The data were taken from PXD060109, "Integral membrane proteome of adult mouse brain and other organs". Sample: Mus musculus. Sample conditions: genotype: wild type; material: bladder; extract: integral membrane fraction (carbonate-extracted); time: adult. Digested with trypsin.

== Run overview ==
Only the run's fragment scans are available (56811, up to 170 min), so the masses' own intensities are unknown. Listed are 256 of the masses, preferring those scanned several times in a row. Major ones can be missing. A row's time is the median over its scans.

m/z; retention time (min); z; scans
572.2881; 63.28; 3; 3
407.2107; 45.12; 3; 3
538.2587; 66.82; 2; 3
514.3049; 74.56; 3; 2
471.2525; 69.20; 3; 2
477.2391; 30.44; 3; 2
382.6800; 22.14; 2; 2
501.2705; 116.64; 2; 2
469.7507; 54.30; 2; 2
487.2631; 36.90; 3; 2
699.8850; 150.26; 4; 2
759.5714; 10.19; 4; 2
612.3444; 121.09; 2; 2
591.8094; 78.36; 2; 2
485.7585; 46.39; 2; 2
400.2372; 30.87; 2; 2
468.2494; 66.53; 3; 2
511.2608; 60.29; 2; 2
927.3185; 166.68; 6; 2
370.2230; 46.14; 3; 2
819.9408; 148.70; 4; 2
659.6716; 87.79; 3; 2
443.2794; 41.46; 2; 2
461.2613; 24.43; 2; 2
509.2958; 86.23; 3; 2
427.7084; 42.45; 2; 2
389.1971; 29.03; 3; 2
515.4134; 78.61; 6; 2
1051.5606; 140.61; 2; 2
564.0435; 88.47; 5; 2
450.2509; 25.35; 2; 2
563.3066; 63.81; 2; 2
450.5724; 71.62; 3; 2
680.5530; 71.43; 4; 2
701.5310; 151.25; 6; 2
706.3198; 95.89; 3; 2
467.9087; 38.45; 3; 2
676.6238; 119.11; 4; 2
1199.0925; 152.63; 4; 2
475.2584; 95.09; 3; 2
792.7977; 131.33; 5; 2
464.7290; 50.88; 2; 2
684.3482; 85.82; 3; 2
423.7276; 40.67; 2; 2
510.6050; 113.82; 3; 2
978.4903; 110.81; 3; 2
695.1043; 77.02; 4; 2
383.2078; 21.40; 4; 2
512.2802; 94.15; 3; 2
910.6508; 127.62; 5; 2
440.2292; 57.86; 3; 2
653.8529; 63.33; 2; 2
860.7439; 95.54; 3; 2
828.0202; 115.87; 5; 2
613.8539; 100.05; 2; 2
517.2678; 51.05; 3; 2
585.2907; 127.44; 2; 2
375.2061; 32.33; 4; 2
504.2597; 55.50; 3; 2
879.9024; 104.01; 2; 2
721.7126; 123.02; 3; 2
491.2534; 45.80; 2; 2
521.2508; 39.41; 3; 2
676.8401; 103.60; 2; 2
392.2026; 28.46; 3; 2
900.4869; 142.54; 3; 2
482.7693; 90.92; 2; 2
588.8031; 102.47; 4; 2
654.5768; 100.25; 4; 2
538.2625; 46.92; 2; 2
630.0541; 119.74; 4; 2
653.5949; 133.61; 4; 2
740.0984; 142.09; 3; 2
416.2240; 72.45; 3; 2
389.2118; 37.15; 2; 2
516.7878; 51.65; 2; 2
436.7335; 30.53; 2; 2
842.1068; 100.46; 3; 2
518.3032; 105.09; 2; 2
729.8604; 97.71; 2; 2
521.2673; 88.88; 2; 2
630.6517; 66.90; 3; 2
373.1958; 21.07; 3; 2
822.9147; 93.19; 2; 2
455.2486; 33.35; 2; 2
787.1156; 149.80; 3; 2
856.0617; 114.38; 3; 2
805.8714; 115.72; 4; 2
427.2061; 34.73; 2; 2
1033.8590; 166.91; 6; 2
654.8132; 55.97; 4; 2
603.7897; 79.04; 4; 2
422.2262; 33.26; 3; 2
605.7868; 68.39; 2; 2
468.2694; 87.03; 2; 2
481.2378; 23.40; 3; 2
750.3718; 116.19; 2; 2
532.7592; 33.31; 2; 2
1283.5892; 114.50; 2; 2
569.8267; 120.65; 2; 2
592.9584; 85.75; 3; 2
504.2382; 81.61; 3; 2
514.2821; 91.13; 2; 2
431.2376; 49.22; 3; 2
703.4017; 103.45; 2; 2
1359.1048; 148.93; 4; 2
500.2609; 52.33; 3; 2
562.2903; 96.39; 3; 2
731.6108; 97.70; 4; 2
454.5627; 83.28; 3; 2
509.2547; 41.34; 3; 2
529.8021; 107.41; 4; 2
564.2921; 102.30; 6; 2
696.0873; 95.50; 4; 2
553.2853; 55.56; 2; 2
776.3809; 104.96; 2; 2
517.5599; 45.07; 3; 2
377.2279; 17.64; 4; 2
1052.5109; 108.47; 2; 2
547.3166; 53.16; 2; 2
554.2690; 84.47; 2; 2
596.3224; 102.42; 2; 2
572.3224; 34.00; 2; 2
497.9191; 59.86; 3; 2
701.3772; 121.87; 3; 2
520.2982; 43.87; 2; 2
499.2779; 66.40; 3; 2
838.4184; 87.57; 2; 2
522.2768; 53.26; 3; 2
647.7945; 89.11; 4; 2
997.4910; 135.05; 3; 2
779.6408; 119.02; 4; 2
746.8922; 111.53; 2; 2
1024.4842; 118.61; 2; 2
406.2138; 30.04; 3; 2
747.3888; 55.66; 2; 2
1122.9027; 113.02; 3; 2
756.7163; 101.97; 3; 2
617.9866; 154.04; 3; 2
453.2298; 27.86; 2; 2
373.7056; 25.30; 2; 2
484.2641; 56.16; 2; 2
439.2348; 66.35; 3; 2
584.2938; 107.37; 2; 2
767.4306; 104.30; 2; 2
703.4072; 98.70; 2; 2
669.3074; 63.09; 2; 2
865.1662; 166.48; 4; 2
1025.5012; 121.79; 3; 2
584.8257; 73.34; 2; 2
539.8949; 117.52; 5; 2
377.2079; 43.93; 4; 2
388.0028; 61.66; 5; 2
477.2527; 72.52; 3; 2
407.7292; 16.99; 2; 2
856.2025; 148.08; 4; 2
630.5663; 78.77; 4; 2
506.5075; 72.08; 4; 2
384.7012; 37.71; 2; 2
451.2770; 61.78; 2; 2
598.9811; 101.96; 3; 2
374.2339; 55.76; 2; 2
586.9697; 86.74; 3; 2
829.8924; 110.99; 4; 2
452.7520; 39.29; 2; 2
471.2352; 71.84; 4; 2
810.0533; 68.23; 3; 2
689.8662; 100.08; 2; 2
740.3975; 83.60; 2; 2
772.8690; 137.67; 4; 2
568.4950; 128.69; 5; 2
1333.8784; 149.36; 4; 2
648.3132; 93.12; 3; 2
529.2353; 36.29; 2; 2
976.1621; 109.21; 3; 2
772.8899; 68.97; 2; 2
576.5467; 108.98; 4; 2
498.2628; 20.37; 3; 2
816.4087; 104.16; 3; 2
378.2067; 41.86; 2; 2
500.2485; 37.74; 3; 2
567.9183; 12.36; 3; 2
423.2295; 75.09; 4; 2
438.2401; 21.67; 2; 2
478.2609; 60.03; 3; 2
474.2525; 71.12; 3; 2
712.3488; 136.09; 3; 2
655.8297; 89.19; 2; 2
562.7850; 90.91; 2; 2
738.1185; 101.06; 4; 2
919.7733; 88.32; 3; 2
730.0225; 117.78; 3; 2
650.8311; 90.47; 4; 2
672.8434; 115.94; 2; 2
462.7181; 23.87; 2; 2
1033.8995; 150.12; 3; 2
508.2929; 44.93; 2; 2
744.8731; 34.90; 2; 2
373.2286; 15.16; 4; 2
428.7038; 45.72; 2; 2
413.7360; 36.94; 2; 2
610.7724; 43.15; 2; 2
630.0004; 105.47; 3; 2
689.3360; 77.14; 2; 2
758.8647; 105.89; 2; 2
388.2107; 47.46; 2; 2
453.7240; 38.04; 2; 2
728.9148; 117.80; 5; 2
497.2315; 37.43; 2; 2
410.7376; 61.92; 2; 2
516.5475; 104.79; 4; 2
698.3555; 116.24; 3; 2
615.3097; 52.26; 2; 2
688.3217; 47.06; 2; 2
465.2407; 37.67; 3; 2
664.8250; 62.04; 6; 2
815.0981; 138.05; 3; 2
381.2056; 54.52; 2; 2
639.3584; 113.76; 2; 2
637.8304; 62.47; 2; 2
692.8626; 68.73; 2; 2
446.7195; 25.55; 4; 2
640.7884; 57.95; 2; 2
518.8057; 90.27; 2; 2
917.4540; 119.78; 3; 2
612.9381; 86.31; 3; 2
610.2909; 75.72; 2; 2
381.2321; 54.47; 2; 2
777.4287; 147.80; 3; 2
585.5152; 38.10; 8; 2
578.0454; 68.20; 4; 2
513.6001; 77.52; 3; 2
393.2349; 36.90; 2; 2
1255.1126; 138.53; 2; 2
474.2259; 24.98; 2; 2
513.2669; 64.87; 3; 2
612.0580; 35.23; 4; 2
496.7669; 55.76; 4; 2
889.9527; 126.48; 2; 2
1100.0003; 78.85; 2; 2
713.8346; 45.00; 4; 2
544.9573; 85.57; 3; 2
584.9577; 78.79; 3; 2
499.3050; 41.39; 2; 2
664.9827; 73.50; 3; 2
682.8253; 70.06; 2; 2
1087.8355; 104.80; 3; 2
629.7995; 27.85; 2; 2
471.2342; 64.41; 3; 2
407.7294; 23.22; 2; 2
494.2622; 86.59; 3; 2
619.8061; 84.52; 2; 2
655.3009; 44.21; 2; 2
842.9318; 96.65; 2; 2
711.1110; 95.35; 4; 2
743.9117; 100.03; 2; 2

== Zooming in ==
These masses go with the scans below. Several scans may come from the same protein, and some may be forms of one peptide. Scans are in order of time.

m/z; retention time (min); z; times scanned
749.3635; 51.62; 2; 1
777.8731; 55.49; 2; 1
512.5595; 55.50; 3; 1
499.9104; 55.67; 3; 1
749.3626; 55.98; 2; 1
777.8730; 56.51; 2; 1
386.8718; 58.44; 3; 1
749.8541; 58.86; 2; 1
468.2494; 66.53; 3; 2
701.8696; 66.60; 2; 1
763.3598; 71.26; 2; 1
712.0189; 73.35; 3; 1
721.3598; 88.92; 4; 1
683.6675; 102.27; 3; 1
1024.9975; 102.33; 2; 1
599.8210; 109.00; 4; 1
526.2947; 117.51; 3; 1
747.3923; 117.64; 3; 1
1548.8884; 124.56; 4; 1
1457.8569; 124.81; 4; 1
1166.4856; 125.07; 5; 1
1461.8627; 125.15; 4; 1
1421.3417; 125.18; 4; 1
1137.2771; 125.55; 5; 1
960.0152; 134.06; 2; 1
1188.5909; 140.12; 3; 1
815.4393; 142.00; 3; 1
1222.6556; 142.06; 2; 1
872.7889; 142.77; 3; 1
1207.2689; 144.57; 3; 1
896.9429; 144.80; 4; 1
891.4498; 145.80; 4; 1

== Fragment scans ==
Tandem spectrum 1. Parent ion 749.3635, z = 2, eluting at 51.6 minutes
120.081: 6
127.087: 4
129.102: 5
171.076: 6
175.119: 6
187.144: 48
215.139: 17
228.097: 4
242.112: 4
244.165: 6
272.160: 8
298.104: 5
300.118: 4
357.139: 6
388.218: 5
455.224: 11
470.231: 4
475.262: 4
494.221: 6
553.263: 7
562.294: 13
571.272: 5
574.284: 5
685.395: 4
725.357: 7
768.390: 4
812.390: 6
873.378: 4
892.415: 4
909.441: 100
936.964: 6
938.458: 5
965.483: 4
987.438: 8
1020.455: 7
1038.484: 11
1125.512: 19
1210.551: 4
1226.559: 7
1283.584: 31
Suggested sequence: TLGTSEPSYSSVNR
Match confidence: confident
Protein: Uroplakin-3a (Upk3a, Q9JKX8)
Assigned peaks: 175.12 y(1), 475.26 y(4), 562.29 y(5), 725.36 y(6), 812.39 y(7), 909.44 y(8), 455.22 y(8)^2, 1038.48 y(9), 1125.51 y(10), 1226.56 y(11), 1283.58 y(12), 215.14 b(2), 272.16 b(3), 892.42 y(8)-NH3, 571.27 b(6)-H2O, 187.14 a(2), 244.17 a(3)

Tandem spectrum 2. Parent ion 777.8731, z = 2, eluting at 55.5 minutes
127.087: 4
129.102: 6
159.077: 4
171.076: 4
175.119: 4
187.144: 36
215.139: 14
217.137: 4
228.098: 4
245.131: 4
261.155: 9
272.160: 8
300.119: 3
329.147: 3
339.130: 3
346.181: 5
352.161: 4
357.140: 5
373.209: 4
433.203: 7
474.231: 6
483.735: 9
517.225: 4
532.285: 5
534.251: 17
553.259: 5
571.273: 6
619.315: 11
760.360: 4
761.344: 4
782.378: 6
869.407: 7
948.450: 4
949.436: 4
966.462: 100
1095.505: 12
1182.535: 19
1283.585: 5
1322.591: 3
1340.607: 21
Suggested sequence: unidentified

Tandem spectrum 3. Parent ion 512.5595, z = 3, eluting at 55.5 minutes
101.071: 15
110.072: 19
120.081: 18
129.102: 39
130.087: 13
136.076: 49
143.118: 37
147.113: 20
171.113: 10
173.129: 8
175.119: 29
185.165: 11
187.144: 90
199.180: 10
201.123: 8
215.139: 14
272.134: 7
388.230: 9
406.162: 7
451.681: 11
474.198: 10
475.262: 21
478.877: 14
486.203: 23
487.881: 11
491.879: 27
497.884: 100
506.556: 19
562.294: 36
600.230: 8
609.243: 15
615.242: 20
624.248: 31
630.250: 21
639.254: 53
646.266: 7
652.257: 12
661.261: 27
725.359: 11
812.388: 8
Against scan 1, the neutral mass is about 37.94 Da heavier. The peaks in common include scan 1's b(2), y(1), y(4), y(5), y(6) and y(7).
Suggested sequence: TLGTSEPSYSSVNR plus a calcium ion in place of two protons (+37.947 Da), site not determined
Match confidence: probable
Protein: Uroplakin-3a (Upk3a, Q9JKX8)
Assigned peaks: 175.12 y(1), 388.23 y(3), 475.26 y(4), 562.29 y(5), 725.36 y(6), 812.39 y(7), 478.88 y(13)^3, 215.14 b(2), 272.13 y(2)-NH3, 624.25 y(11)-NH3^2, 187.14 a(2), 506.56 parent-H2O^3, 143.12 int(LG-CO), 171.11 int(LG), 136.08 imm(Y)

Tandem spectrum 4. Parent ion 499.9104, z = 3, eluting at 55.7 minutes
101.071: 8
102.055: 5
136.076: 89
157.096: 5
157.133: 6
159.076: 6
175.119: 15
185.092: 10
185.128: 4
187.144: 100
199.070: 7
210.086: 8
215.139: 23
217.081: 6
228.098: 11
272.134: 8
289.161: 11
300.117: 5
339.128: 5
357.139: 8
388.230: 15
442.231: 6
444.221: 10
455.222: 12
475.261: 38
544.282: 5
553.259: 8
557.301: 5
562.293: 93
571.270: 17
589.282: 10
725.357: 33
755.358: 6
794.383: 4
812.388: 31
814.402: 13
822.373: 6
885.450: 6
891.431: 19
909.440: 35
Same neutral mass as scan 1, at another charge, but 4 min later. Recurring here: scan 1's b(2), y(1), y(4), y(5), y(6), y(7), y(8) and y(8)^2.
Suggested sequence: TLGTSEPSYSSVNR
Match confidence: confident
Protein: Uroplakin-3a (Upk3a, Q9JKX8)
Assigned peaks: 175.12 y(1), 289.16 y(2), 388.23 y(3), 475.26 y(4), 562.29 y(5), 725.36 y(6), 812.39 y(7), 909.44 y(8), 455.22 y(8)^2, 215.14 b(2), 589.28 b(6), 272.13 y(2)-NH3, 544.28 y(5)-H2O, 794.38 y(7)-H2O, 891.43 y(8)-H2O, 442.23 b(5)-H2O, 571.27 b(6)-H2O, 755.36 b(8)-H2O, 187.14 a(2), 157.10 int(PS-CO), 159.08 int(GT), 185.09 int(PS), 199.07 int(SE-H2O), 217.08 int(SE), 102.06 imm(E), 136.08 imm(Y)

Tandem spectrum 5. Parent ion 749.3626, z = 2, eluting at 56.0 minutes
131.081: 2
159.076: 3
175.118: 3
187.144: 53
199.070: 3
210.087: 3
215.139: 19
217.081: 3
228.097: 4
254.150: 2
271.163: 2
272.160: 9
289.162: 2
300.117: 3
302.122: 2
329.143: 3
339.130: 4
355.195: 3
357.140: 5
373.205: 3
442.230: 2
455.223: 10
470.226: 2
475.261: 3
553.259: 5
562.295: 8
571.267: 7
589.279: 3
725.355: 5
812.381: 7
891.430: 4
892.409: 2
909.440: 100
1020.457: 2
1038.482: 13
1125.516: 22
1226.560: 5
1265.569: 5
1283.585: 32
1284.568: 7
Same neutral mass as scan 4, at another charge and at about the same time. Shared peaks include that scan's y(1), y(2), y(4), y(5), y(6), y(7), y(8) and y(8)^2.
Suggested sequence: TLGTSEPSYSSVNR
Match confidence: confident
Protein: Uroplakin-3a (Upk3a, Q9JKX8)
Assigned peaks: 175.12 y(1), 289.16 y(2), 475.26 y(4), 562.30 y(5), 725.36 y(6), 812.38 y(7), 909.44 y(8), 455.22 y(8)^2, 1038.48 y(9), 1125.52 y(10), 1226.56 y(11), 1283.59 y(12), 215.14 b(2), 272.16 b(3), 373.21 b(4), 589.28 b(6), 891.43 y(8)-H2O, 892.41 y(8)-NH3, 1265.57 y(12)-H2O, 254.15 b(3)-H2O, 355.20 b(4)-H2O, 442.23 b(5)-H2O, 571.27 b(6)-H2O, 187.14 a(2), 131.08 int(GT-CO), 159.08 int(GT), 199.07 int(SE-H2O), 217.08 int(SE)

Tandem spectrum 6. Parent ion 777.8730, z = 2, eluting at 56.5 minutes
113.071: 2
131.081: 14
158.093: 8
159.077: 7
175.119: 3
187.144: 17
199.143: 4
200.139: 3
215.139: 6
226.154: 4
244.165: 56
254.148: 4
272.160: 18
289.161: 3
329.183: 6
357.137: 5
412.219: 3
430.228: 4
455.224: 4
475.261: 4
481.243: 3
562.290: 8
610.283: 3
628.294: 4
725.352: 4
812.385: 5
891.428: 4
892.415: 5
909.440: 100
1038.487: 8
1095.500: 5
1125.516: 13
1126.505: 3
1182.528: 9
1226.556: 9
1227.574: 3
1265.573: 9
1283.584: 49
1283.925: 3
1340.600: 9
Compared with scan 1, the neutral mass is about 57.02 Da heavier. The peaks in common include that scan's y(6), y(7), y(8), y(8)^2, y(9), y(10), y(11) and y(12). Shifted by that mass: scan 1's b(2) to 272.16, b(3) to 329.18.
Suggested sequence: [+57.0215]-TLGTSEPSYSSVNR
Match confidence: likely
Protein: Uroplakin-3a (Upk3a, Q9JKX8), if the peptide is right
Assigned peaks: 175.12 y(1), 289.16 y(2), 475.26 y(4), 562.29 y(5), 725.35 y(6), 812.39 y(7), 909.44 y(8), 455.22 y(8)^2, 1038.49 y(9), 1125.52 y(10), 1226.56 y(11), 1283.58 y(12), 159.08 b(1), 272.16 b(2), 329.18 b(3), 430.23 b(4), 158.09 y(1)-NH3, 891.43 y(8)-H2O, 892.42 y(8)-NH3, 1265.57 y(12)-H2O, 254.15 b(2)-H2O, 412.22 b(4)-H2O, 628.29 b(6)-H2O, 131.08 a(1), 244.17 a(2)

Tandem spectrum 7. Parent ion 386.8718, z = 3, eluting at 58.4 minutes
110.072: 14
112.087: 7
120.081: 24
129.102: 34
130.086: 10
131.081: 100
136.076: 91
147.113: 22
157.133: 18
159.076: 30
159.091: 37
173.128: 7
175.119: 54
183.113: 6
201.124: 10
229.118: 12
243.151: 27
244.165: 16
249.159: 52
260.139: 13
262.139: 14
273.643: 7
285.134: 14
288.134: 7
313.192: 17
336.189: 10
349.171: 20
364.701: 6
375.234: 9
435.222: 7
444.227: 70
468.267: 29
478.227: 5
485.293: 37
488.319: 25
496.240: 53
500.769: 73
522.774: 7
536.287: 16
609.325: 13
Suggested sequence: SAIDTWPGRR
Match confidence: confident
Protein: Uroplakin-3a (Upk3a, Q9JKX8)
Assigned peaks: 175.12 y(1), 485.29 y(4), 243.15 y(4)^2, 336.19 y(5)^2, 444.23 y(7)^2, 500.77 y(8)^2, 536.29 y(9)^2, 159.08 b(2), 468.27 y(4)-NH3, 435.22 y(7)-H2O^2, 131.08 a(2), 244.17 a(3), 201.12 int(ID-CO), 229.12 int(ID), 260.14 int(TW-CO), 288.13 int(TW), 112.09 imm(R-NH3), 159.09 imm(W)

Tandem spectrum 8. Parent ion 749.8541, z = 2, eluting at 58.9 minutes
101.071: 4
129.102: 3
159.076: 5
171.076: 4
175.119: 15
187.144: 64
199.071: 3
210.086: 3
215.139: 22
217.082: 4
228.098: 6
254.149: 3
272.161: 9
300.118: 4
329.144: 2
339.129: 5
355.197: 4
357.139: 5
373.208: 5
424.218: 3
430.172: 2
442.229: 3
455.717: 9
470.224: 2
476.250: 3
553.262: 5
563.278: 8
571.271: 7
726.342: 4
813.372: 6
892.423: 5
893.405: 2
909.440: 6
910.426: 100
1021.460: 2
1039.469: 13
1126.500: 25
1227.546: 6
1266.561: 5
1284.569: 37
Compared with scan 1, the neutral mass is about 0.98 Da heavier. Recurring here: that scan's b(2), b(3) and y(1). Moved by the same mass: scan 1's y(4) to 476.25, y(5) to 563.28, y(6) to 726.34, y(7) to 813.37, y(8) to 910.43.
Suggested sequence: TLGTSEPSYSSVN[+0.9840]R
Match confidence: confident
Protein: Uroplakin-3a (Upk3a, Q9JKX8)
Assigned peaks: 175.12 y(1), 476.25 y(4), 563.28 y(5), 726.34 y(6), 813.37 y(7), 910.43 y(8), 455.72 y(8)^2, 1039.47 y(9), 1126.50 y(10), 1227.55 y(11), 1284.57 y(12), 215.14 b(2), 272.16 b(3), 373.21 b(4), 892.42 y(8)-H2O, 893.41 y(8)-NH3, 1021.46 y(9)-H2O, 1266.56 y(12)-H2O, 254.15 b(3)-H2O, 355.20 b(4)-H2O, 442.23 b(5)-H2O, 571.27 b(6)-H2O, 187.14 a(2), 159.08 int(GT), 199.07 int(SE-H2O), 217.08 int(SE)

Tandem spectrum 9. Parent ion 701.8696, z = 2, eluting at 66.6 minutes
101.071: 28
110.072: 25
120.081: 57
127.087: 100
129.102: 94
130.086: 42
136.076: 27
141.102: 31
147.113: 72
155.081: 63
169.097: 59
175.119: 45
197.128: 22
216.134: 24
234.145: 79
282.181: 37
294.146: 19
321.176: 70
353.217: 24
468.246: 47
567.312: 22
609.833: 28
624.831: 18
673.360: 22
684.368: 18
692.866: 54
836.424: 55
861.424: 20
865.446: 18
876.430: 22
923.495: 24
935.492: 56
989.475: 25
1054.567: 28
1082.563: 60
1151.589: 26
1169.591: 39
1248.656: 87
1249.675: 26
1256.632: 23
Suggested sequence: GPPLDRAEVFSSK
Match confidence: confident
Protein: Uroplakin-3a (Upk3a, Q9JKX8)
Assigned peaks: 147.11 y(1), 234.15 y(2), 321.18 y(3), 468.25 y(4), 567.31 y(5), 923.50 y(8), 1248.66 y(11), 624.83 y(11)^2, 673.36 y(12)^2, 155.08 b(2), 836.42 b(8), 935.49 b(9), 1082.56 b(10), 1169.59 b(11), 1256.63 b(12), 129.10 y(1)-H2O, 130.09 y(1)-NH3, 216.13 y(2)-H2O, 127.09 a(2), 1054.57 a(10), 692.87 parent-H2O^2, 120.08 imm(F)

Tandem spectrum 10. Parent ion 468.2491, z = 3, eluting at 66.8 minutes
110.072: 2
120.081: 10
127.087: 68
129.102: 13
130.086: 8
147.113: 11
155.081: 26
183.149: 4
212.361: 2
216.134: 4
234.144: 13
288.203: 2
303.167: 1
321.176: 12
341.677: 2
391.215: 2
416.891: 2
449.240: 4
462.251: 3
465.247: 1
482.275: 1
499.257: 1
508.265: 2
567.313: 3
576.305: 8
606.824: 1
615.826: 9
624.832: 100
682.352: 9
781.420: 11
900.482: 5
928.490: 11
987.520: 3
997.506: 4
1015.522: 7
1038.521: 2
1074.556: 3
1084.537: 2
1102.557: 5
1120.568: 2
Same neutral mass as scan 9, in a different charge state and at about the same time. Recurring here: that scan's b(2), y(1), y(2), y(3), y(5) and y(11)^2.
Suggested sequence: GPPLDRAEVFSSK
Match confidence: confident
Protein: Uroplakin-3a (Upk3a, Q9JKX8)
Assigned peaks: 147.11 y(1), 234.14 y(2), 321.18 y(3), 567.31 y(5), 462.25 y(8)^2, 1038.52 y(9), 576.31 y(10)^2, 624.83 y(11)^2, 416.89 y(11)^3, 449.24 y(12)^3, 155.08 b(2), 129.10 y(1)-H2O, 130.09 y(1)-NH3, 216.13 y(2)-H2O, 303.17 y(3)-H2O, 615.83 y(11)-H2O^2, 127.09 a(2), 482.28 int(PLDR), 682.35 int(PLDRAE), 120.08 imm(F)

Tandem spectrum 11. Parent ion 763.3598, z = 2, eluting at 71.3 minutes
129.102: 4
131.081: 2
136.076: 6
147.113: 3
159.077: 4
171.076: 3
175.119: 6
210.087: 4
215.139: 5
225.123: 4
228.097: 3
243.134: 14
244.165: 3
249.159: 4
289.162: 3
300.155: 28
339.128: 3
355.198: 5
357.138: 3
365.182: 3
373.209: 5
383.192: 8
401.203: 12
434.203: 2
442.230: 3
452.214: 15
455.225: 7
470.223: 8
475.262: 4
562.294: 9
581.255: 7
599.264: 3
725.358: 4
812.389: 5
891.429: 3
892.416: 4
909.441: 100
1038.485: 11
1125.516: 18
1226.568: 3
Against scan 1, this peptide measures about 27.99 Da heavier. Recurring here: scan 1's y(5), y(6), y(7), y(8), y(8)^2, y(9), y(10) and y(11). Shifted by that mass: that scan's b(2) to 243.13, b(3) to 300.16.
Suggested sequence: [+27.9949]-TLGTSEPSYSSVNR
Match confidence: likely
Other contenders: T[+27.9949]LGTSEPSYSSVNR [unlikely]
Localization is not certain.
Protein: Uroplakin-3a (Upk3a, Q9JKX8)
Assigned peaks for the leading candidate: 175.12 y(1), 289.16 y(2), 475.26 y(4), 562.29 y(5), 725.36 y(6), 812.39 y(7), 909.44 y(8), 455.23 y(8)^2, 1038.49 y(9), 1125.52 y(10), 1226.57 y(11), 243.13 b(2), 300.16 b(3), 401.20 b(4), 891.43 y(8)-H2O, 892.42 y(8)-NH3, 225.12 b(2)-H2O, 383.19 b(4)-H2O, 470.22 b(5)-H2O, 599.26 b(6)-H2O, 215.14 a(2), 373.21 a(4), 131.08 int(GT-CO), 159.08 int(GT), 136.08 imm(Y)

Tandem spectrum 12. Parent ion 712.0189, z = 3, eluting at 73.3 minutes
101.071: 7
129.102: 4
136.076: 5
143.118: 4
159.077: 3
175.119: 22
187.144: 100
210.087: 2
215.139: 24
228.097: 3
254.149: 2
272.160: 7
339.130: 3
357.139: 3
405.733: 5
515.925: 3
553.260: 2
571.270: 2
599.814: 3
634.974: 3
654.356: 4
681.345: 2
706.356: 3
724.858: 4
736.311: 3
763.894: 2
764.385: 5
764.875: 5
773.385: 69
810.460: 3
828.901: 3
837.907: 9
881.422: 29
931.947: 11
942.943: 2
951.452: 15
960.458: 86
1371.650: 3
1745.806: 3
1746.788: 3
Relative to scan 8, the neutral mass is about 635.34 Da heavier. The peaks in common include that scan's b(2), b(3) and y(1). Shifted by that mass, divided by the ion's charge: that scan's y(8)^2 to 773.39 (y(14)^2 here).
Suggested sequence: TLGTSEPSYSSVN[+0.9840]RGPPLDR
Match confidence: confident
Protein: Uroplakin-3a (Upk3a, Q9JKX8)
Assigned peaks: 175.12 y(1), 654.36 y(6), 810.46 y(7), 405.73 y(7)^2, 599.81 y(11)^2, 681.35 y(12)^2, 724.86 y(13)^2, 773.39 y(14)^2, 837.91 y(15)^2, 881.42 y(16)^2, 931.95 y(17)^2, 960.46 y(18)^2, 215.14 b(2), 272.16 b(3), 764.39 y(14)-H2O^2, 764.88 y(14)-NH3^2, 828.90 y(15)-H2O^2, 951.45 y(18)-H2O^2, 254.15 b(3)-H2O, 571.27 b(6)-H2O, 187.14 a(2), 159.08 int(GT), 136.08 imm(Y)

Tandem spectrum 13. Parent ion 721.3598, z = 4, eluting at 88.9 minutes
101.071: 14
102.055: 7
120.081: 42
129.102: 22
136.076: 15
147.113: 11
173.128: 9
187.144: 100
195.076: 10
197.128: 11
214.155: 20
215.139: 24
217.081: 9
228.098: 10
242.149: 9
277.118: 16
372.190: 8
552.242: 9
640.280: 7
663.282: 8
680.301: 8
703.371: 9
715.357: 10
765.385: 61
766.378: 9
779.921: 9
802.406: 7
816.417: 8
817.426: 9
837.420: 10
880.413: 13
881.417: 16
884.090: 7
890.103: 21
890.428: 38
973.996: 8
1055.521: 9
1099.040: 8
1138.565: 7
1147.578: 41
Relative to scan 12, the neutral mass is about 748.38 Da heavier. The peaks in common include scan 12's b(2). Moved by the same mass, divided by the ion's charge: that scan's y(7)^2 to 779.92 (y(14)^2 here), y(11)^2 to 974.00 (y(18)^2 here), y(12)^2 to 1055.52 (y(19)^2 here), y(13)^2 to 1099.04 (y(20)^2 here), y(14)^2 to 1147.58 (y(21)^2 here).
Suggested sequence: TLGTSEPSYSSVN[+0.9840]RGPPLDRAEVFSSK
Match confidence: probable
Protein: Uroplakin-3a (Upk3a, Q9JKX8)
Assigned peaks: 147.11 y(1), 779.92 y(14)^2, 837.42 y(15)^2, 974.00 y(18)^2, 1055.52 y(19)^2, 1099.04 y(20)^2, 1147.58 y(21)^2, 765.39 y(21)^3, 890.10 y(25)^3, 215.14 b(2), 129.10 y(1)-H2O, 1138.57 y(21)-H2O^2, 197.13 b(2)-H2O, 187.14 a(2), 217.08 int(SE), 102.06 imm(E), 120.08 imm(F), 136.08 imm(Y)

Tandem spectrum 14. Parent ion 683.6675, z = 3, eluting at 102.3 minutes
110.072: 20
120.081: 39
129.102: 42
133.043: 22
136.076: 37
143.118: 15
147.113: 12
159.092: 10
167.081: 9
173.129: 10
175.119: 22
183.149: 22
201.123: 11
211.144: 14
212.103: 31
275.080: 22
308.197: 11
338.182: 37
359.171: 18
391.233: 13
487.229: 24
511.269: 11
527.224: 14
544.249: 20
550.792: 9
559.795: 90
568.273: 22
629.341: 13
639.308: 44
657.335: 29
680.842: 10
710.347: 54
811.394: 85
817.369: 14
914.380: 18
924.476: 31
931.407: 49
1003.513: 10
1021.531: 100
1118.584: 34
Suggested sequence: PNFQGLC[+57.0215]NPPLTAATEYR
Match confidence: confident
Protein: Uroplakin-3a (Upk3a, Q9JKX8)
Assigned peaks: 175.12 y(1), 338.18 y(2), 568.27 y(4), 639.31 y(5), 710.35 y(6), 811.39 y(7), 924.48 y(8), 1021.53 y(9), 511.27 y(9)^2, 1118.58 y(10), 559.80 y(10)^2, 212.10 b(2), 359.17 b(3), 487.23 b(4), 544.25 b(5), 657.34 b(6), 817.37 b(7), 931.41 b(8), 1003.51 y(9)-H2O, 550.79 y(10)-H2O^2, 527.22 b(5)-NH3, 914.38 b(8)-NH3, 629.34 a(6), 183.15 int(PL-CO), 211.14 int(PL), 275.08 int(C[+57.0215]N), 308.20 int(PPL), 120.08 imm(F), 133.04 imm(C(cam)), 136.08 imm(Y)

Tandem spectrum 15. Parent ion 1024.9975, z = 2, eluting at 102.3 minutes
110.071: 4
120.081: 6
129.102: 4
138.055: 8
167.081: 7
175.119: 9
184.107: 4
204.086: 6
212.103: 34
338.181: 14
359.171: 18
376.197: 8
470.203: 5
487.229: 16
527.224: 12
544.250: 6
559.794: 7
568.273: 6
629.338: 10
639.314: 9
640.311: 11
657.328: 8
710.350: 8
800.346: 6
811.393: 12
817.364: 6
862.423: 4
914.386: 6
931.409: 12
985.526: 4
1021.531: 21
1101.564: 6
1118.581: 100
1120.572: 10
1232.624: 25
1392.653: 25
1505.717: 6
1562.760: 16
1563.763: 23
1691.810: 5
Same neutral mass as scan 14, at another charge and at about the same time. Shared peaks include scan 14's y(2), y(4), y(5), y(6), y(7), y(9), y(10) and y(10)^2.
Suggested sequence: PNFQGLC[+57.0215]NPPLTAATEYR
Match confidence: confident
Protein: Uroplakin-3a (Upk3a, Q9JKX8)
Assigned peaks: 175.12 y(1), 338.18 y(2), 568.27 y(4), 639.31 y(5), 710.35 y(6), 811.39 y(7), 1021.53 y(9), 1118.58 y(10), 559.79 y(10)^2, 1232.62 y(11), 1392.65 y(12), 1562.76 y(14), 212.10 b(2), 359.17 b(3), 487.23 b(4), 544.25 b(5), 657.33 b(6), 817.36 b(7), 931.41 b(8), 1101.56 y(10)-NH3, 470.20 b(4)-NH3, 527.22 b(5)-NH3, 640.31 b(6)-NH3, 800.35 b(7)-NH3, 914.39 b(8)-NH3, 184.11 a(2), 629.34 a(6), 120.08 imm(F), 1563.76 y(14) iso1

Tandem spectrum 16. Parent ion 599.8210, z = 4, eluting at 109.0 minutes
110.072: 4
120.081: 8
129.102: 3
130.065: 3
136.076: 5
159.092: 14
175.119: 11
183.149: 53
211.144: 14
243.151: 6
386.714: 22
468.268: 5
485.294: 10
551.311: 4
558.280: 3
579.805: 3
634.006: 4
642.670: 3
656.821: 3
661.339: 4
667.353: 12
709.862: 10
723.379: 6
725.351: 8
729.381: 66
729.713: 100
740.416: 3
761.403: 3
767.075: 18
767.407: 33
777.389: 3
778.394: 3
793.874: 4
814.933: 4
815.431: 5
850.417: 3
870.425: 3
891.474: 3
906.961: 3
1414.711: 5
Relative to scan 7, this peptide measures about 1237.66 Da heavier. Recurring here: scan 7's y(1), y(4) and y(4)^2.
Suggested sequence: PIWTNRPIPYSAIDTWPGRR
Match confidence: confident
Protein: Uroplakin-3a (Upk3a, Q9JKX8)
Assigned peaks: 175.12 y(1), 485.29 y(4), 243.15 y(4)^2, 386.71 y(6)^2, 579.81 y(10)^2, 661.34 y(11)^2, 709.86 y(12)^2, 814.93 y(14)^2, 667.35 y(17)^3, 729.38 y(18)^3, 767.08 y(19)^3, 211.14 b(2), 468.27 y(4)-NH3, 870.43 y(7)-NH3, 183.15 a(2), 558.28 int(WTNR), 136.08 imm(Y), 159.09 imm(W), 729.71 y(18)^3 iso1, 767.41 y(19)^3 iso1, 815.43 y(14)^2 iso1

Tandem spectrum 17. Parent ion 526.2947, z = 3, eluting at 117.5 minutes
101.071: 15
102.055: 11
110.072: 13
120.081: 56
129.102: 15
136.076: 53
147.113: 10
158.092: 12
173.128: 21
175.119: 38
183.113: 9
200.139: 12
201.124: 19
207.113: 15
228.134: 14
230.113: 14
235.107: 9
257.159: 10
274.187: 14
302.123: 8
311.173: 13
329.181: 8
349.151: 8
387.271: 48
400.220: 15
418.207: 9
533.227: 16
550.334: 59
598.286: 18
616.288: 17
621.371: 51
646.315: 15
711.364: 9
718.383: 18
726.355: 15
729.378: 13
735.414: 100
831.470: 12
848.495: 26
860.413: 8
Suggested sequence: VTQASEILNAYLVR
Match confidence: confident
Protein: Uroplakin-3a (Upk3a, Q9JKX8)
Assigned peaks: 175.12 y(1), 274.19 y(2), 387.27 y(3), 550.33 y(4), 621.37 y(5), 735.41 y(6), 848.50 y(7), 201.12 b(2), 329.18 b(3), 400.22 b(4), 616.29 b(6), 729.38 b(7), 158.09 y(1)-NH3, 257.16 y(2)-NH3, 718.38 y(6)-NH3, 831.47 y(7)-NH3, 183.11 b(2)-H2O, 311.17 b(3)-H2O, 598.29 b(6)-H2O, 711.36 b(7)-H2O, 173.13 a(2), 200.14 int(LN-CO), 207.11 int(AY-CO), 228.13 int(LN), 230.11 int(TQ), 235.11 int(AY), 349.15 int(NAY), 101.07 imm(Q), 102.06 imm(E), 136.08 imm(Y)

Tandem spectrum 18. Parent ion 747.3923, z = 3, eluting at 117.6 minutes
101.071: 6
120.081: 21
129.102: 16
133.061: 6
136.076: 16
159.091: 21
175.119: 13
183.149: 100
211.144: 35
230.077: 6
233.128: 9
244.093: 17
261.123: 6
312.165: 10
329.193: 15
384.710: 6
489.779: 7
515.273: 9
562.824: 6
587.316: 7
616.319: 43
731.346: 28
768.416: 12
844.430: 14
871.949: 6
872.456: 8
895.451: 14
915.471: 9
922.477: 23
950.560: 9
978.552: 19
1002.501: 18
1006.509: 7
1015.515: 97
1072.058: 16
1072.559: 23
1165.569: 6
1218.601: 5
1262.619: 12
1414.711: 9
Compared with scan 16, this peptide measures about 156.10 Da lighter. Shared peaks include that scan's b(2) and y(1). Shifted by that mass: that scan's y(4) to 329.19 (y(3) here).
Suggested sequence: PIWTNRPIPYSAIDTWPGR
Match confidence: confident
Protein: Uroplakin-3a (Upk3a, Q9JKX8)
Assigned peaks: 175.12 y(1), 329.19 y(3), 515.27 y(4), 616.32 y(5), 731.35 y(6), 844.43 y(7), 915.47 y(8), 1002.50 y(9), 1165.57 y(10), 1262.62 y(11), 871.95 y(15)^2, 922.48 y(16)^2, 1015.52 y(17)^2, 1072.06 y(18)^2, 211.14 b(2), 768.42 b(6), 384.71 b(6)^2, 978.55 b(8), 489.78 b(8)^2, 312.17 y(3)-NH3, 1006.51 y(17)-H2O^2, 183.15 a(2), 950.56 a(8), 233.13 int(PY-CO), 261.12 int(PY), 136.08 imm(Y), 159.09 imm(W), 872.46 y(15)^2 iso1, 1072.56 y(18)^2 iso1

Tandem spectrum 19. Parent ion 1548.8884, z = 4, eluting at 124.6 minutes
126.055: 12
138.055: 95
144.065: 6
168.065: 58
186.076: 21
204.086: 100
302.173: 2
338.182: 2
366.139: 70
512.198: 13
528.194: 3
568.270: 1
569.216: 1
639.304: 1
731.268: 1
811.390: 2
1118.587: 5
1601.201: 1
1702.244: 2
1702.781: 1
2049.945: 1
Suggested sequence: none found

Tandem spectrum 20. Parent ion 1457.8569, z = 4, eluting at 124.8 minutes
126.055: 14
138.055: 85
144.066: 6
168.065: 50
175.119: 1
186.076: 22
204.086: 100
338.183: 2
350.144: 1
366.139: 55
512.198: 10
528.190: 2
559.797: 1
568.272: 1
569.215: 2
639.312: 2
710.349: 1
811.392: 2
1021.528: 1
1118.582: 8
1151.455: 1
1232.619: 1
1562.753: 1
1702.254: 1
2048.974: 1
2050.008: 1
Suggested sequence: none found

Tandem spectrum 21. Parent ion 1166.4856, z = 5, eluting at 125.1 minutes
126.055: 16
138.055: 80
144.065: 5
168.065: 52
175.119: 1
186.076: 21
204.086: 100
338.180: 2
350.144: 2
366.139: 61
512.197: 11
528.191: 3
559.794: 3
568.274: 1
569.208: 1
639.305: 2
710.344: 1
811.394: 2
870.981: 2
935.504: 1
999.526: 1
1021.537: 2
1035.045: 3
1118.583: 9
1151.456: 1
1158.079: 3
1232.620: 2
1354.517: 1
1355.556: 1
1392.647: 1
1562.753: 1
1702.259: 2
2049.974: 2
Suggested sequence: no peptide assigned

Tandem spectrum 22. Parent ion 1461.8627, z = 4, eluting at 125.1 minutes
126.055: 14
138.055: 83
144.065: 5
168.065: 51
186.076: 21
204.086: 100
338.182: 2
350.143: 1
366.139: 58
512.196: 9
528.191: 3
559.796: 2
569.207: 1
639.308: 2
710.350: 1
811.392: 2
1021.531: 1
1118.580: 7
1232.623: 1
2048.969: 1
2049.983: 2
Suggested sequence: no peptide assigned

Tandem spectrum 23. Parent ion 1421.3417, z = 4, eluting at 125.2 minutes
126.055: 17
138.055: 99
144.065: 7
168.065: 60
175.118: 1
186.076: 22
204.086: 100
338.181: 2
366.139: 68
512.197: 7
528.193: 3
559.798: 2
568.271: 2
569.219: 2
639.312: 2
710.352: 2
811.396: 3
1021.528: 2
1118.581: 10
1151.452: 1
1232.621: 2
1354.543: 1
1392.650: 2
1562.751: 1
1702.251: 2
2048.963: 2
Suggested sequence: unassigned

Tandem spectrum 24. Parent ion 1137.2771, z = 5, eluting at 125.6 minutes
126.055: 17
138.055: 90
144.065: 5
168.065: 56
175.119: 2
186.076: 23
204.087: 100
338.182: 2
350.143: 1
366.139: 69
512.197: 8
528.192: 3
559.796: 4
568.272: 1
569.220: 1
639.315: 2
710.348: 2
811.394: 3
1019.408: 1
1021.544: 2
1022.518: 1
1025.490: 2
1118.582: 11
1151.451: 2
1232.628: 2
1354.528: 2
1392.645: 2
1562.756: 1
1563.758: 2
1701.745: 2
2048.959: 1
Suggested sequence: not identified

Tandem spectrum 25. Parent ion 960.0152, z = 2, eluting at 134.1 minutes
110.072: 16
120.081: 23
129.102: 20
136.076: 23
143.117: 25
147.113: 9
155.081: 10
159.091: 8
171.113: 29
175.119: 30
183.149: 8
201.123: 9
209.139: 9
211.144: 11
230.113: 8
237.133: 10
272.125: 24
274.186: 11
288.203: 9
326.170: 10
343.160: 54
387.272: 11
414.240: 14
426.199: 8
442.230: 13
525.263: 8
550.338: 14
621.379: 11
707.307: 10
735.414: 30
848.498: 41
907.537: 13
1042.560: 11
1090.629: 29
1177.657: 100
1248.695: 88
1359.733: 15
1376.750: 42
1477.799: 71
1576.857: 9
Compared with scan 17, this peptide measures about 342.15 Da heavier. The peaks in common include that scan's y(1), y(2), y(3), y(4), y(6) and y(7).
Suggested sequence: AVGDVTQASEILNAYLVR
Match confidence: confident
Protein: Uroplakin-3a (Upk3a, Q9JKX8)
Assigned peaks: 175.12 y(1), 274.19 y(2), 387.27 y(3), 550.34 y(4), 735.41 y(6), 848.50 y(7), 1090.63 y(9), 1177.66 y(10), 1248.70 y(11), 1376.75 y(12), 1477.80 y(13), 1576.86 y(14), 171.11 b(2), 343.16 b(4), 442.23 b(5), 1359.73 y(12)-NH3, 525.26 b(6)-H2O, 143.12 a(2), 201.12 int(VT), 230.11 int(TQ), 272.13 int(VGD), 136.08 imm(Y)

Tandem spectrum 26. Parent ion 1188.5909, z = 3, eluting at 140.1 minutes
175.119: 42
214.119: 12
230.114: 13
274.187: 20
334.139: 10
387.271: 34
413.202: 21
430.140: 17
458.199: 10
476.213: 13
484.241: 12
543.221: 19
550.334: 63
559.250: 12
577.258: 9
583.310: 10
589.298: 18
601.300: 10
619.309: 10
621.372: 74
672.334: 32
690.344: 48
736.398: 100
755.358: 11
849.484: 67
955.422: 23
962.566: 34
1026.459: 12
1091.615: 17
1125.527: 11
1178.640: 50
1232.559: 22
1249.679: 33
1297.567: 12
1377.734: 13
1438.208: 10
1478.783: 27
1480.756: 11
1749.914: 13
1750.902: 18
Compared with scan 25, this peptide measures about 1644.74 Da heavier. The peaks in common include that scan's y(1), y(2), y(3) and y(4).
Suggested sequence: AAAFDLTPC[+57.0215]GDLPSLDAVGDVTQASEILN[+0.9840]AYLVR
Match confidence: confident
Protein: Uroplakin-3a (Upk3a, Q9JKX8)
Assigned peaks: 175.12 y(1), 274.19 y(2), 387.27 y(3), 550.33 y(4), 621.37 y(5), 736.40 y(6), 849.48 y(7), 962.57 y(8), 1091.62 y(9), 1178.64 y(10), 1249.68 y(11), 1377.73 y(12), 1478.78 y(13), 1749.91 y(16), 214.12 b(3), 476.21 b(5), 589.30 b(6), 690.34 b(7), 1232.56 b(12), 458.20 b(5)-H2O, 672.33 b(7)-H2O, 230.11 int(TQ), 334.14 int(AFD), 413.20 int(DLPS), 430.14 int(PC[+57.0215]GD), 484.24 int(PSLDA), 543.22 int(PC[+57.0215]GDL), 583.31 int(PSLDAV), 1750.90 y(16) iso1

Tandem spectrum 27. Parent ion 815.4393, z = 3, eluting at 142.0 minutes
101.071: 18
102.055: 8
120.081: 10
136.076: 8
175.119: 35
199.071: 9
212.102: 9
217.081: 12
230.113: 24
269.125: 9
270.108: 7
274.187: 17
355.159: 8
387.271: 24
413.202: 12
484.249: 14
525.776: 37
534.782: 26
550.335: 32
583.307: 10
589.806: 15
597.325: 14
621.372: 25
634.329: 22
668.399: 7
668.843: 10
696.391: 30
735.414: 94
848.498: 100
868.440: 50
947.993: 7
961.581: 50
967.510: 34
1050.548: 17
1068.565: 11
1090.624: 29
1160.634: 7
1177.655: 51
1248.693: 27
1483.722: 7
Relative to scan 25, this peptide measures about 525.28 Da heavier. Shared peaks include scan 25's y(2), y(3), y(4), y(6), y(7), y(9), y(10) and y(11). Moved by the same mass: scan 25's b(2) to 696.39 (b(7) here), b(4) to 868.44 (b(9) here), b(5) to 967.51 (b(10) here).
Suggested sequence: LPSLDAVGDVTQASEILNAYLVR
Match confidence: confident
Protein: Uroplakin-3a (Upk3a, Q9JKX8)
Assigned peaks: 175.12 y(1), 274.19 y(2), 387.27 y(3), 550.34 y(4), 621.37 y(5), 735.41 y(6), 848.50 y(7), 961.58 y(8), 1090.62 y(9), 1177.66 y(10), 1248.69 y(11), 597.33 b(6), 696.39 b(7), 868.44 b(9), 967.51 b(10), 1068.57 b(11), 1483.72 b(15), 1160.63 y(10)-NH3, 1050.55 b(11)-H2O, 668.40 a(7), 199.07 int(SE-H2O), 212.10 int(TQ-H2O), 217.08 int(SE), 230.11 int(TQ), 413.20 int(PSLD), 583.31 int(PSLDAV), 101.07 imm(Q), 102.06 imm(E), 136.08 imm(Y)

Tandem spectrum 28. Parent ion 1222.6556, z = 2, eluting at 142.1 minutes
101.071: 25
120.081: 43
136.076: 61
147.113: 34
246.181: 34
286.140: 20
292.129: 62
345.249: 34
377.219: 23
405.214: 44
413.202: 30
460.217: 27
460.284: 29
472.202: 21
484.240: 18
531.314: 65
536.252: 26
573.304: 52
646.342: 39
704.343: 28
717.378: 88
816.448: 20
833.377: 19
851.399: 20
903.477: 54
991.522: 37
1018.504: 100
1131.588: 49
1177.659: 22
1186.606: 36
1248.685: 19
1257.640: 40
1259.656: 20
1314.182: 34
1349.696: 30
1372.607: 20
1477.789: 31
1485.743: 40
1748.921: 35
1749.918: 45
Against scan 25, this peptide measures about 525.28 Da heavier. The peaks in common include that scan's y(10), y(11) and y(13).
Suggested sequence: LPSLDAVGDVTQASEILNAYLVR
Match confidence: possible
Protein: Uroplakin-3a (Upk3a, Q9JKX8), if the peptide is right
Assigned peaks: 1177.66 y(10), 1248.69 y(11), 1477.79 y(13), 1748.92 y(16), 101.07 imm(Q), 136.08 imm(Y), 1749.92 y(16) iso1

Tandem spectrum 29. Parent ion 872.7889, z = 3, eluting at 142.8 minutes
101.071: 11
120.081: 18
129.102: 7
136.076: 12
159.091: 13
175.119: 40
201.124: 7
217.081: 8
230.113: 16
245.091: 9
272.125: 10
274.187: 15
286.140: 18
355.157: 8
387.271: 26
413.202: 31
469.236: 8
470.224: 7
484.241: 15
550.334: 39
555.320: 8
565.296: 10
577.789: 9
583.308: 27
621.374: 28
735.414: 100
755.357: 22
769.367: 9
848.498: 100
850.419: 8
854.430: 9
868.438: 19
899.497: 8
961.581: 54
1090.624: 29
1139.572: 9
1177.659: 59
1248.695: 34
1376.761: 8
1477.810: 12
Relative to scan 27, the neutral mass is about 172.05 Da heavier. The peaks in common include that scan's y(4), y(5), y(6), y(7), y(8), y(9), y(10) and y(11). Moved by the same mass: that scan's b(6) to 769.37 (b(8) here), b(7) to 868.44 (b(9) here).
Suggested sequence: GDLPSLDAVGDVTQASEILNAYLVR
Match confidence: confident
Protein: Uroplakin-3a (Upk3a, Q9JKX8)
Assigned peaks: 175.12 y(1), 274.19 y(2), 387.27 y(3), 550.33 y(4), 621.37 y(5), 735.41 y(6), 848.50 y(7), 961.58 y(8), 1090.62 y(9), 1177.66 y(10), 1248.70 y(11), 1376.76 y(12), 1477.81 y(13), 286.14 b(3), 470.22 b(5), 583.31 b(6), 769.37 b(8), 868.44 b(9), 565.30 b(6)-H2O, 201.12 int(SL), 217.08 int(SE), 230.11 int(TQ), 272.13 int(VGD), 413.20 int(DLPS), 484.24 int(PSLDA), 101.07 imm(Q), 136.08 imm(Y)

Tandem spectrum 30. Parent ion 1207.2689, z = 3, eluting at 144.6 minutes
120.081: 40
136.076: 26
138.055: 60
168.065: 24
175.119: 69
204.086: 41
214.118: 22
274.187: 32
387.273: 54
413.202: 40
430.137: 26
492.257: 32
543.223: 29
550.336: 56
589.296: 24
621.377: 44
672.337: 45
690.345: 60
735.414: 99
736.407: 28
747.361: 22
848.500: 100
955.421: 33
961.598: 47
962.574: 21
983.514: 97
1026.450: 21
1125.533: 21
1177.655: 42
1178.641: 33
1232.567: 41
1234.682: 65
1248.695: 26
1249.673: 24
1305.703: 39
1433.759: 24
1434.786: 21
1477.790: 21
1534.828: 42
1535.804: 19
Suggested sequence: AAAFDLTPC[+57.0215]GDLPSLDAVGDVTQASE[+57.0215]ILNAYLVR
Match confidence: unlikely
Protein: Uroplakin-3a (Upk3a, Q9JKX8), if the peptide is right
Assigned peaks: 175.12 y(1), 274.19 y(2), 387.27 y(3), 550.34 y(4), 621.38 y(5), 735.41 y(6), 848.50 y(7), 961.60 y(8), 1234.68 y(10), 1305.70 y(11), 1433.76 y(12), 1534.83 y(13), 214.12 b(3), 589.30 b(6), 690.35 b(7), 1232.57 b(12), 672.34 b(7)-H2O, 413.20 int(DLPS), 430.14 int(PC[+57.0215]GD), 543.22 int(PC[+57.0215]GDL), 120.08 imm(F), 136.08 imm(Y)

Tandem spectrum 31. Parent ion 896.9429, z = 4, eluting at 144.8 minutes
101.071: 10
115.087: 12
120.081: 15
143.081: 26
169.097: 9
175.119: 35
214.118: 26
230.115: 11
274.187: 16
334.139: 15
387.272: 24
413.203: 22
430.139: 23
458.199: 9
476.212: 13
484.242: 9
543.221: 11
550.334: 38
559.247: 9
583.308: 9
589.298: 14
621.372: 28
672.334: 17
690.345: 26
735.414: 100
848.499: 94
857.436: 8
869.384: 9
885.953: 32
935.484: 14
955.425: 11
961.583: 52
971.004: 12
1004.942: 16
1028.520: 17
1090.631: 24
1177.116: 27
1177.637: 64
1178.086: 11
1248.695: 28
Relative to scan 26, the neutral mass is about 20.99 Da heavier. Recurring here: that scan's b(5), b(6), b(7), y(1), y(2), y(3), y(4) and y(5).
Suggested sequence: AAAFDLTPC[+57.0215]GDLPSLDAVGDVTQASEILNAYLVR, carrying a sodium ion in place of a proton (+21.982 Da) at an undetermined site
Match confidence: probable
Protein: Uroplakin-3a (Upk3a, Q9JKX8)
Assigned peaks: 175.12 y(1), 274.19 y(2), 387.27 y(3), 550.33 y(4), 621.37 y(5), 735.41 y(6), 848.50 y(7), 961.58 y(8), 1090.63 y(9), 1248.70 y(11), 857.44 y(15)^2, 885.95 y(16)^2, 935.48 y(17)^2, 971.00 y(18)^2, 1028.52 y(19)^2, 143.08 b(2), 214.12 b(3), 476.21 b(5), 589.30 b(6), 690.35 b(7), 458.20 b(5)-H2O, 672.33 b(7)-H2O, 115.09 a(2), 230.12 int(TQ), 334.14 int(AFD), 413.20 int(DLPS), 430.14 int(PC[+57.0215]GD), 484.24 int(PSLDA), 543.22 int(PC[+57.0215]GDL), 583.31 int(PSLDAV), 101.07 imm(Q), 120.08 imm(F)

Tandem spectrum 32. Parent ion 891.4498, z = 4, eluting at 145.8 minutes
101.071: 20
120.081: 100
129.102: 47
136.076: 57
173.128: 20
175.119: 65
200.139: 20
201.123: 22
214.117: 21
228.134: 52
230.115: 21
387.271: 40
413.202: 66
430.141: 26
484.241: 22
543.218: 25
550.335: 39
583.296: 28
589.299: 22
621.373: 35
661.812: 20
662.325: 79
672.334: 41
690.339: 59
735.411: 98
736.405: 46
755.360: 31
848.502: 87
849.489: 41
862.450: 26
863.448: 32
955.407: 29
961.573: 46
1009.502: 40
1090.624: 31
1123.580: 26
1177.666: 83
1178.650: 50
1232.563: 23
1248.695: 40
Against scan 26, the neutral mass is about 0.98 Da lighter. Shared peaks include that scan's b(3), b(6), b(7), b(12), y(1), y(3), y(4) and y(5). Shifted by that mass: scan 26's y(6) to 735.41, y(7) to 848.50, y(8) to 961.57, y(9) to 1090.62, y(10) to 1177.67.
Suggested sequence: AAAFDLTPC[+57.0215]GDLPSLDAVGDVTQASEILNAYLVR
Match confidence: probable
Protein: Uroplakin-3a (Upk3a, Q9JKX8)
Assigned peaks: 175.12 y(1), 387.27 y(3), 550.34 y(4), 621.37 y(5), 735.41 y(6), 848.50 y(7), 961.57 y(8), 1090.62 y(9), 1177.67 y(10), 1248.70 y(11), 214.12 b(3), 589.30 b(6), 690.34 b(7), 1232.56 b(12), 672.33 b(7)-H2O, 173.13 int(SL-CO), 200.14 int(LN-CO), 201.12 int(SL), 228.13 int(LN), 230.12 int(TQ), 413.20 int(DLPS), 430.14 int(PC[+57.0215]GD), 484.24 int(PSLDA), 101.07 imm(Q), 120.08 imm(F), 136.08 imm(Y)

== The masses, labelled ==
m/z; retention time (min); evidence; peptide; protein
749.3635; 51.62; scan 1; TLGTSEPSYSSVNR; Upk3a
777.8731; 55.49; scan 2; unknown; -
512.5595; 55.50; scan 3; TLGTSEPSYSSVNR + a calcium ion in place of two protons (+37.947 Da) (site open); Upk3a
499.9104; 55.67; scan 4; TLGTSEPSYSSVNR; Upk3a
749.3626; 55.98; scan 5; TLGTSEPSYSSVNR; Upk3a
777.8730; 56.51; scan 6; [+57.0215]-TLGTSEPSYSSVNR (uncertain); Upk3a, if the peptide is right
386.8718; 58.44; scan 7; SAIDTWPGRR; Upk3a
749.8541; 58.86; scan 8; TLGTSEPSYSSVN[+0.9840]R; Upk3a
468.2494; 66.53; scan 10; GPPLDRAEVFSSK; Upk3a
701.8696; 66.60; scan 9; GPPLDRAEVFSSK; Upk3a
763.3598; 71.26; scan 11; [+27.9949]-TLGTSEPSYSSVNR (site uncertain); Upk3a
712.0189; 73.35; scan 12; TLGTSEPSYSSVN[+0.9840]RGPPLDR; Upk3a
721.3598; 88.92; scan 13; TLGTSEPSYSSVN[+0.9840]RGPPLDRAEVFSSK; Upk3a
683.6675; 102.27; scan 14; PNFQGLC[+57.0215]NPPLTAATEYR; Upk3a
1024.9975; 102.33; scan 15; PNFQGLC[+57.0215]NPPLTAATEYR; Upk3a
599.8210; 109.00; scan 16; PIWTNRPIPYSAIDTWPGRR; Upk3a
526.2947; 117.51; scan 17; VTQASEILNAYLVR; Upk3a
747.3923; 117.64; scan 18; PIWTNRPIPYSAIDTWPGR; Upk3a
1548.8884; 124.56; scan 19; unknown; -
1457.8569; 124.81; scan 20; unknown; -
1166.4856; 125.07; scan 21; unknown; -
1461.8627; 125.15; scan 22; unknown; -
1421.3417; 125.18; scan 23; unknown; -
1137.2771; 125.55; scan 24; unknown; -
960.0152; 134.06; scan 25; AVGDVTQASEILNAYLVR; Upk3a
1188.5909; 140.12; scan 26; AAAFDLTPC[+57.0215]GDLPSLDAVGDVTQASEILN[+0.9840]AYLVR; Upk3a
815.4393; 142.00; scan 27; LPSLDAVGDVTQASEILNAYLVR; Upk3a
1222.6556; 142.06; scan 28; LPSLDAVGDVTQASEILNAYLVR (uncertain); Upk3a, if the peptide is right
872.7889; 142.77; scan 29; GDLPSLDAVGDVTQASEILNAYLVR; Upk3a
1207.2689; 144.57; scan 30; AAAFDLTPC[+57.0215]GDLPSLDAVGDVTQASE[+57.0215]ILNAYLVR (only a guess); Upk3a, if the peptide is right
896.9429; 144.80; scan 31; AAAFDLTPC[+57.0215]GDLPSLDAVGDVTQASEILNAYLVR + a sodium ion in place of a proton (+21.982 Da) (site open); Upk3a
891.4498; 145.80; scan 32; AAAFDLTPC[+57.0215]GDLPSLDAVGDVTQASEILNAYLVR; Upk3a

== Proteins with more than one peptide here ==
- Scans 1, 3, 4, 5, 7, 8, 9, 10, 11, 12, 13, 14, 15, 16, 17, 18, 25, 26, 27, 29, 31 and 32: 13 peptides of Uroplakin-3a (Upk3a, Q9JKX8). These scans cover residues 102-135, 146-163, 185-204 and 258-284 of its 287 residues. Scans 6, 28 and 30 may belong here too.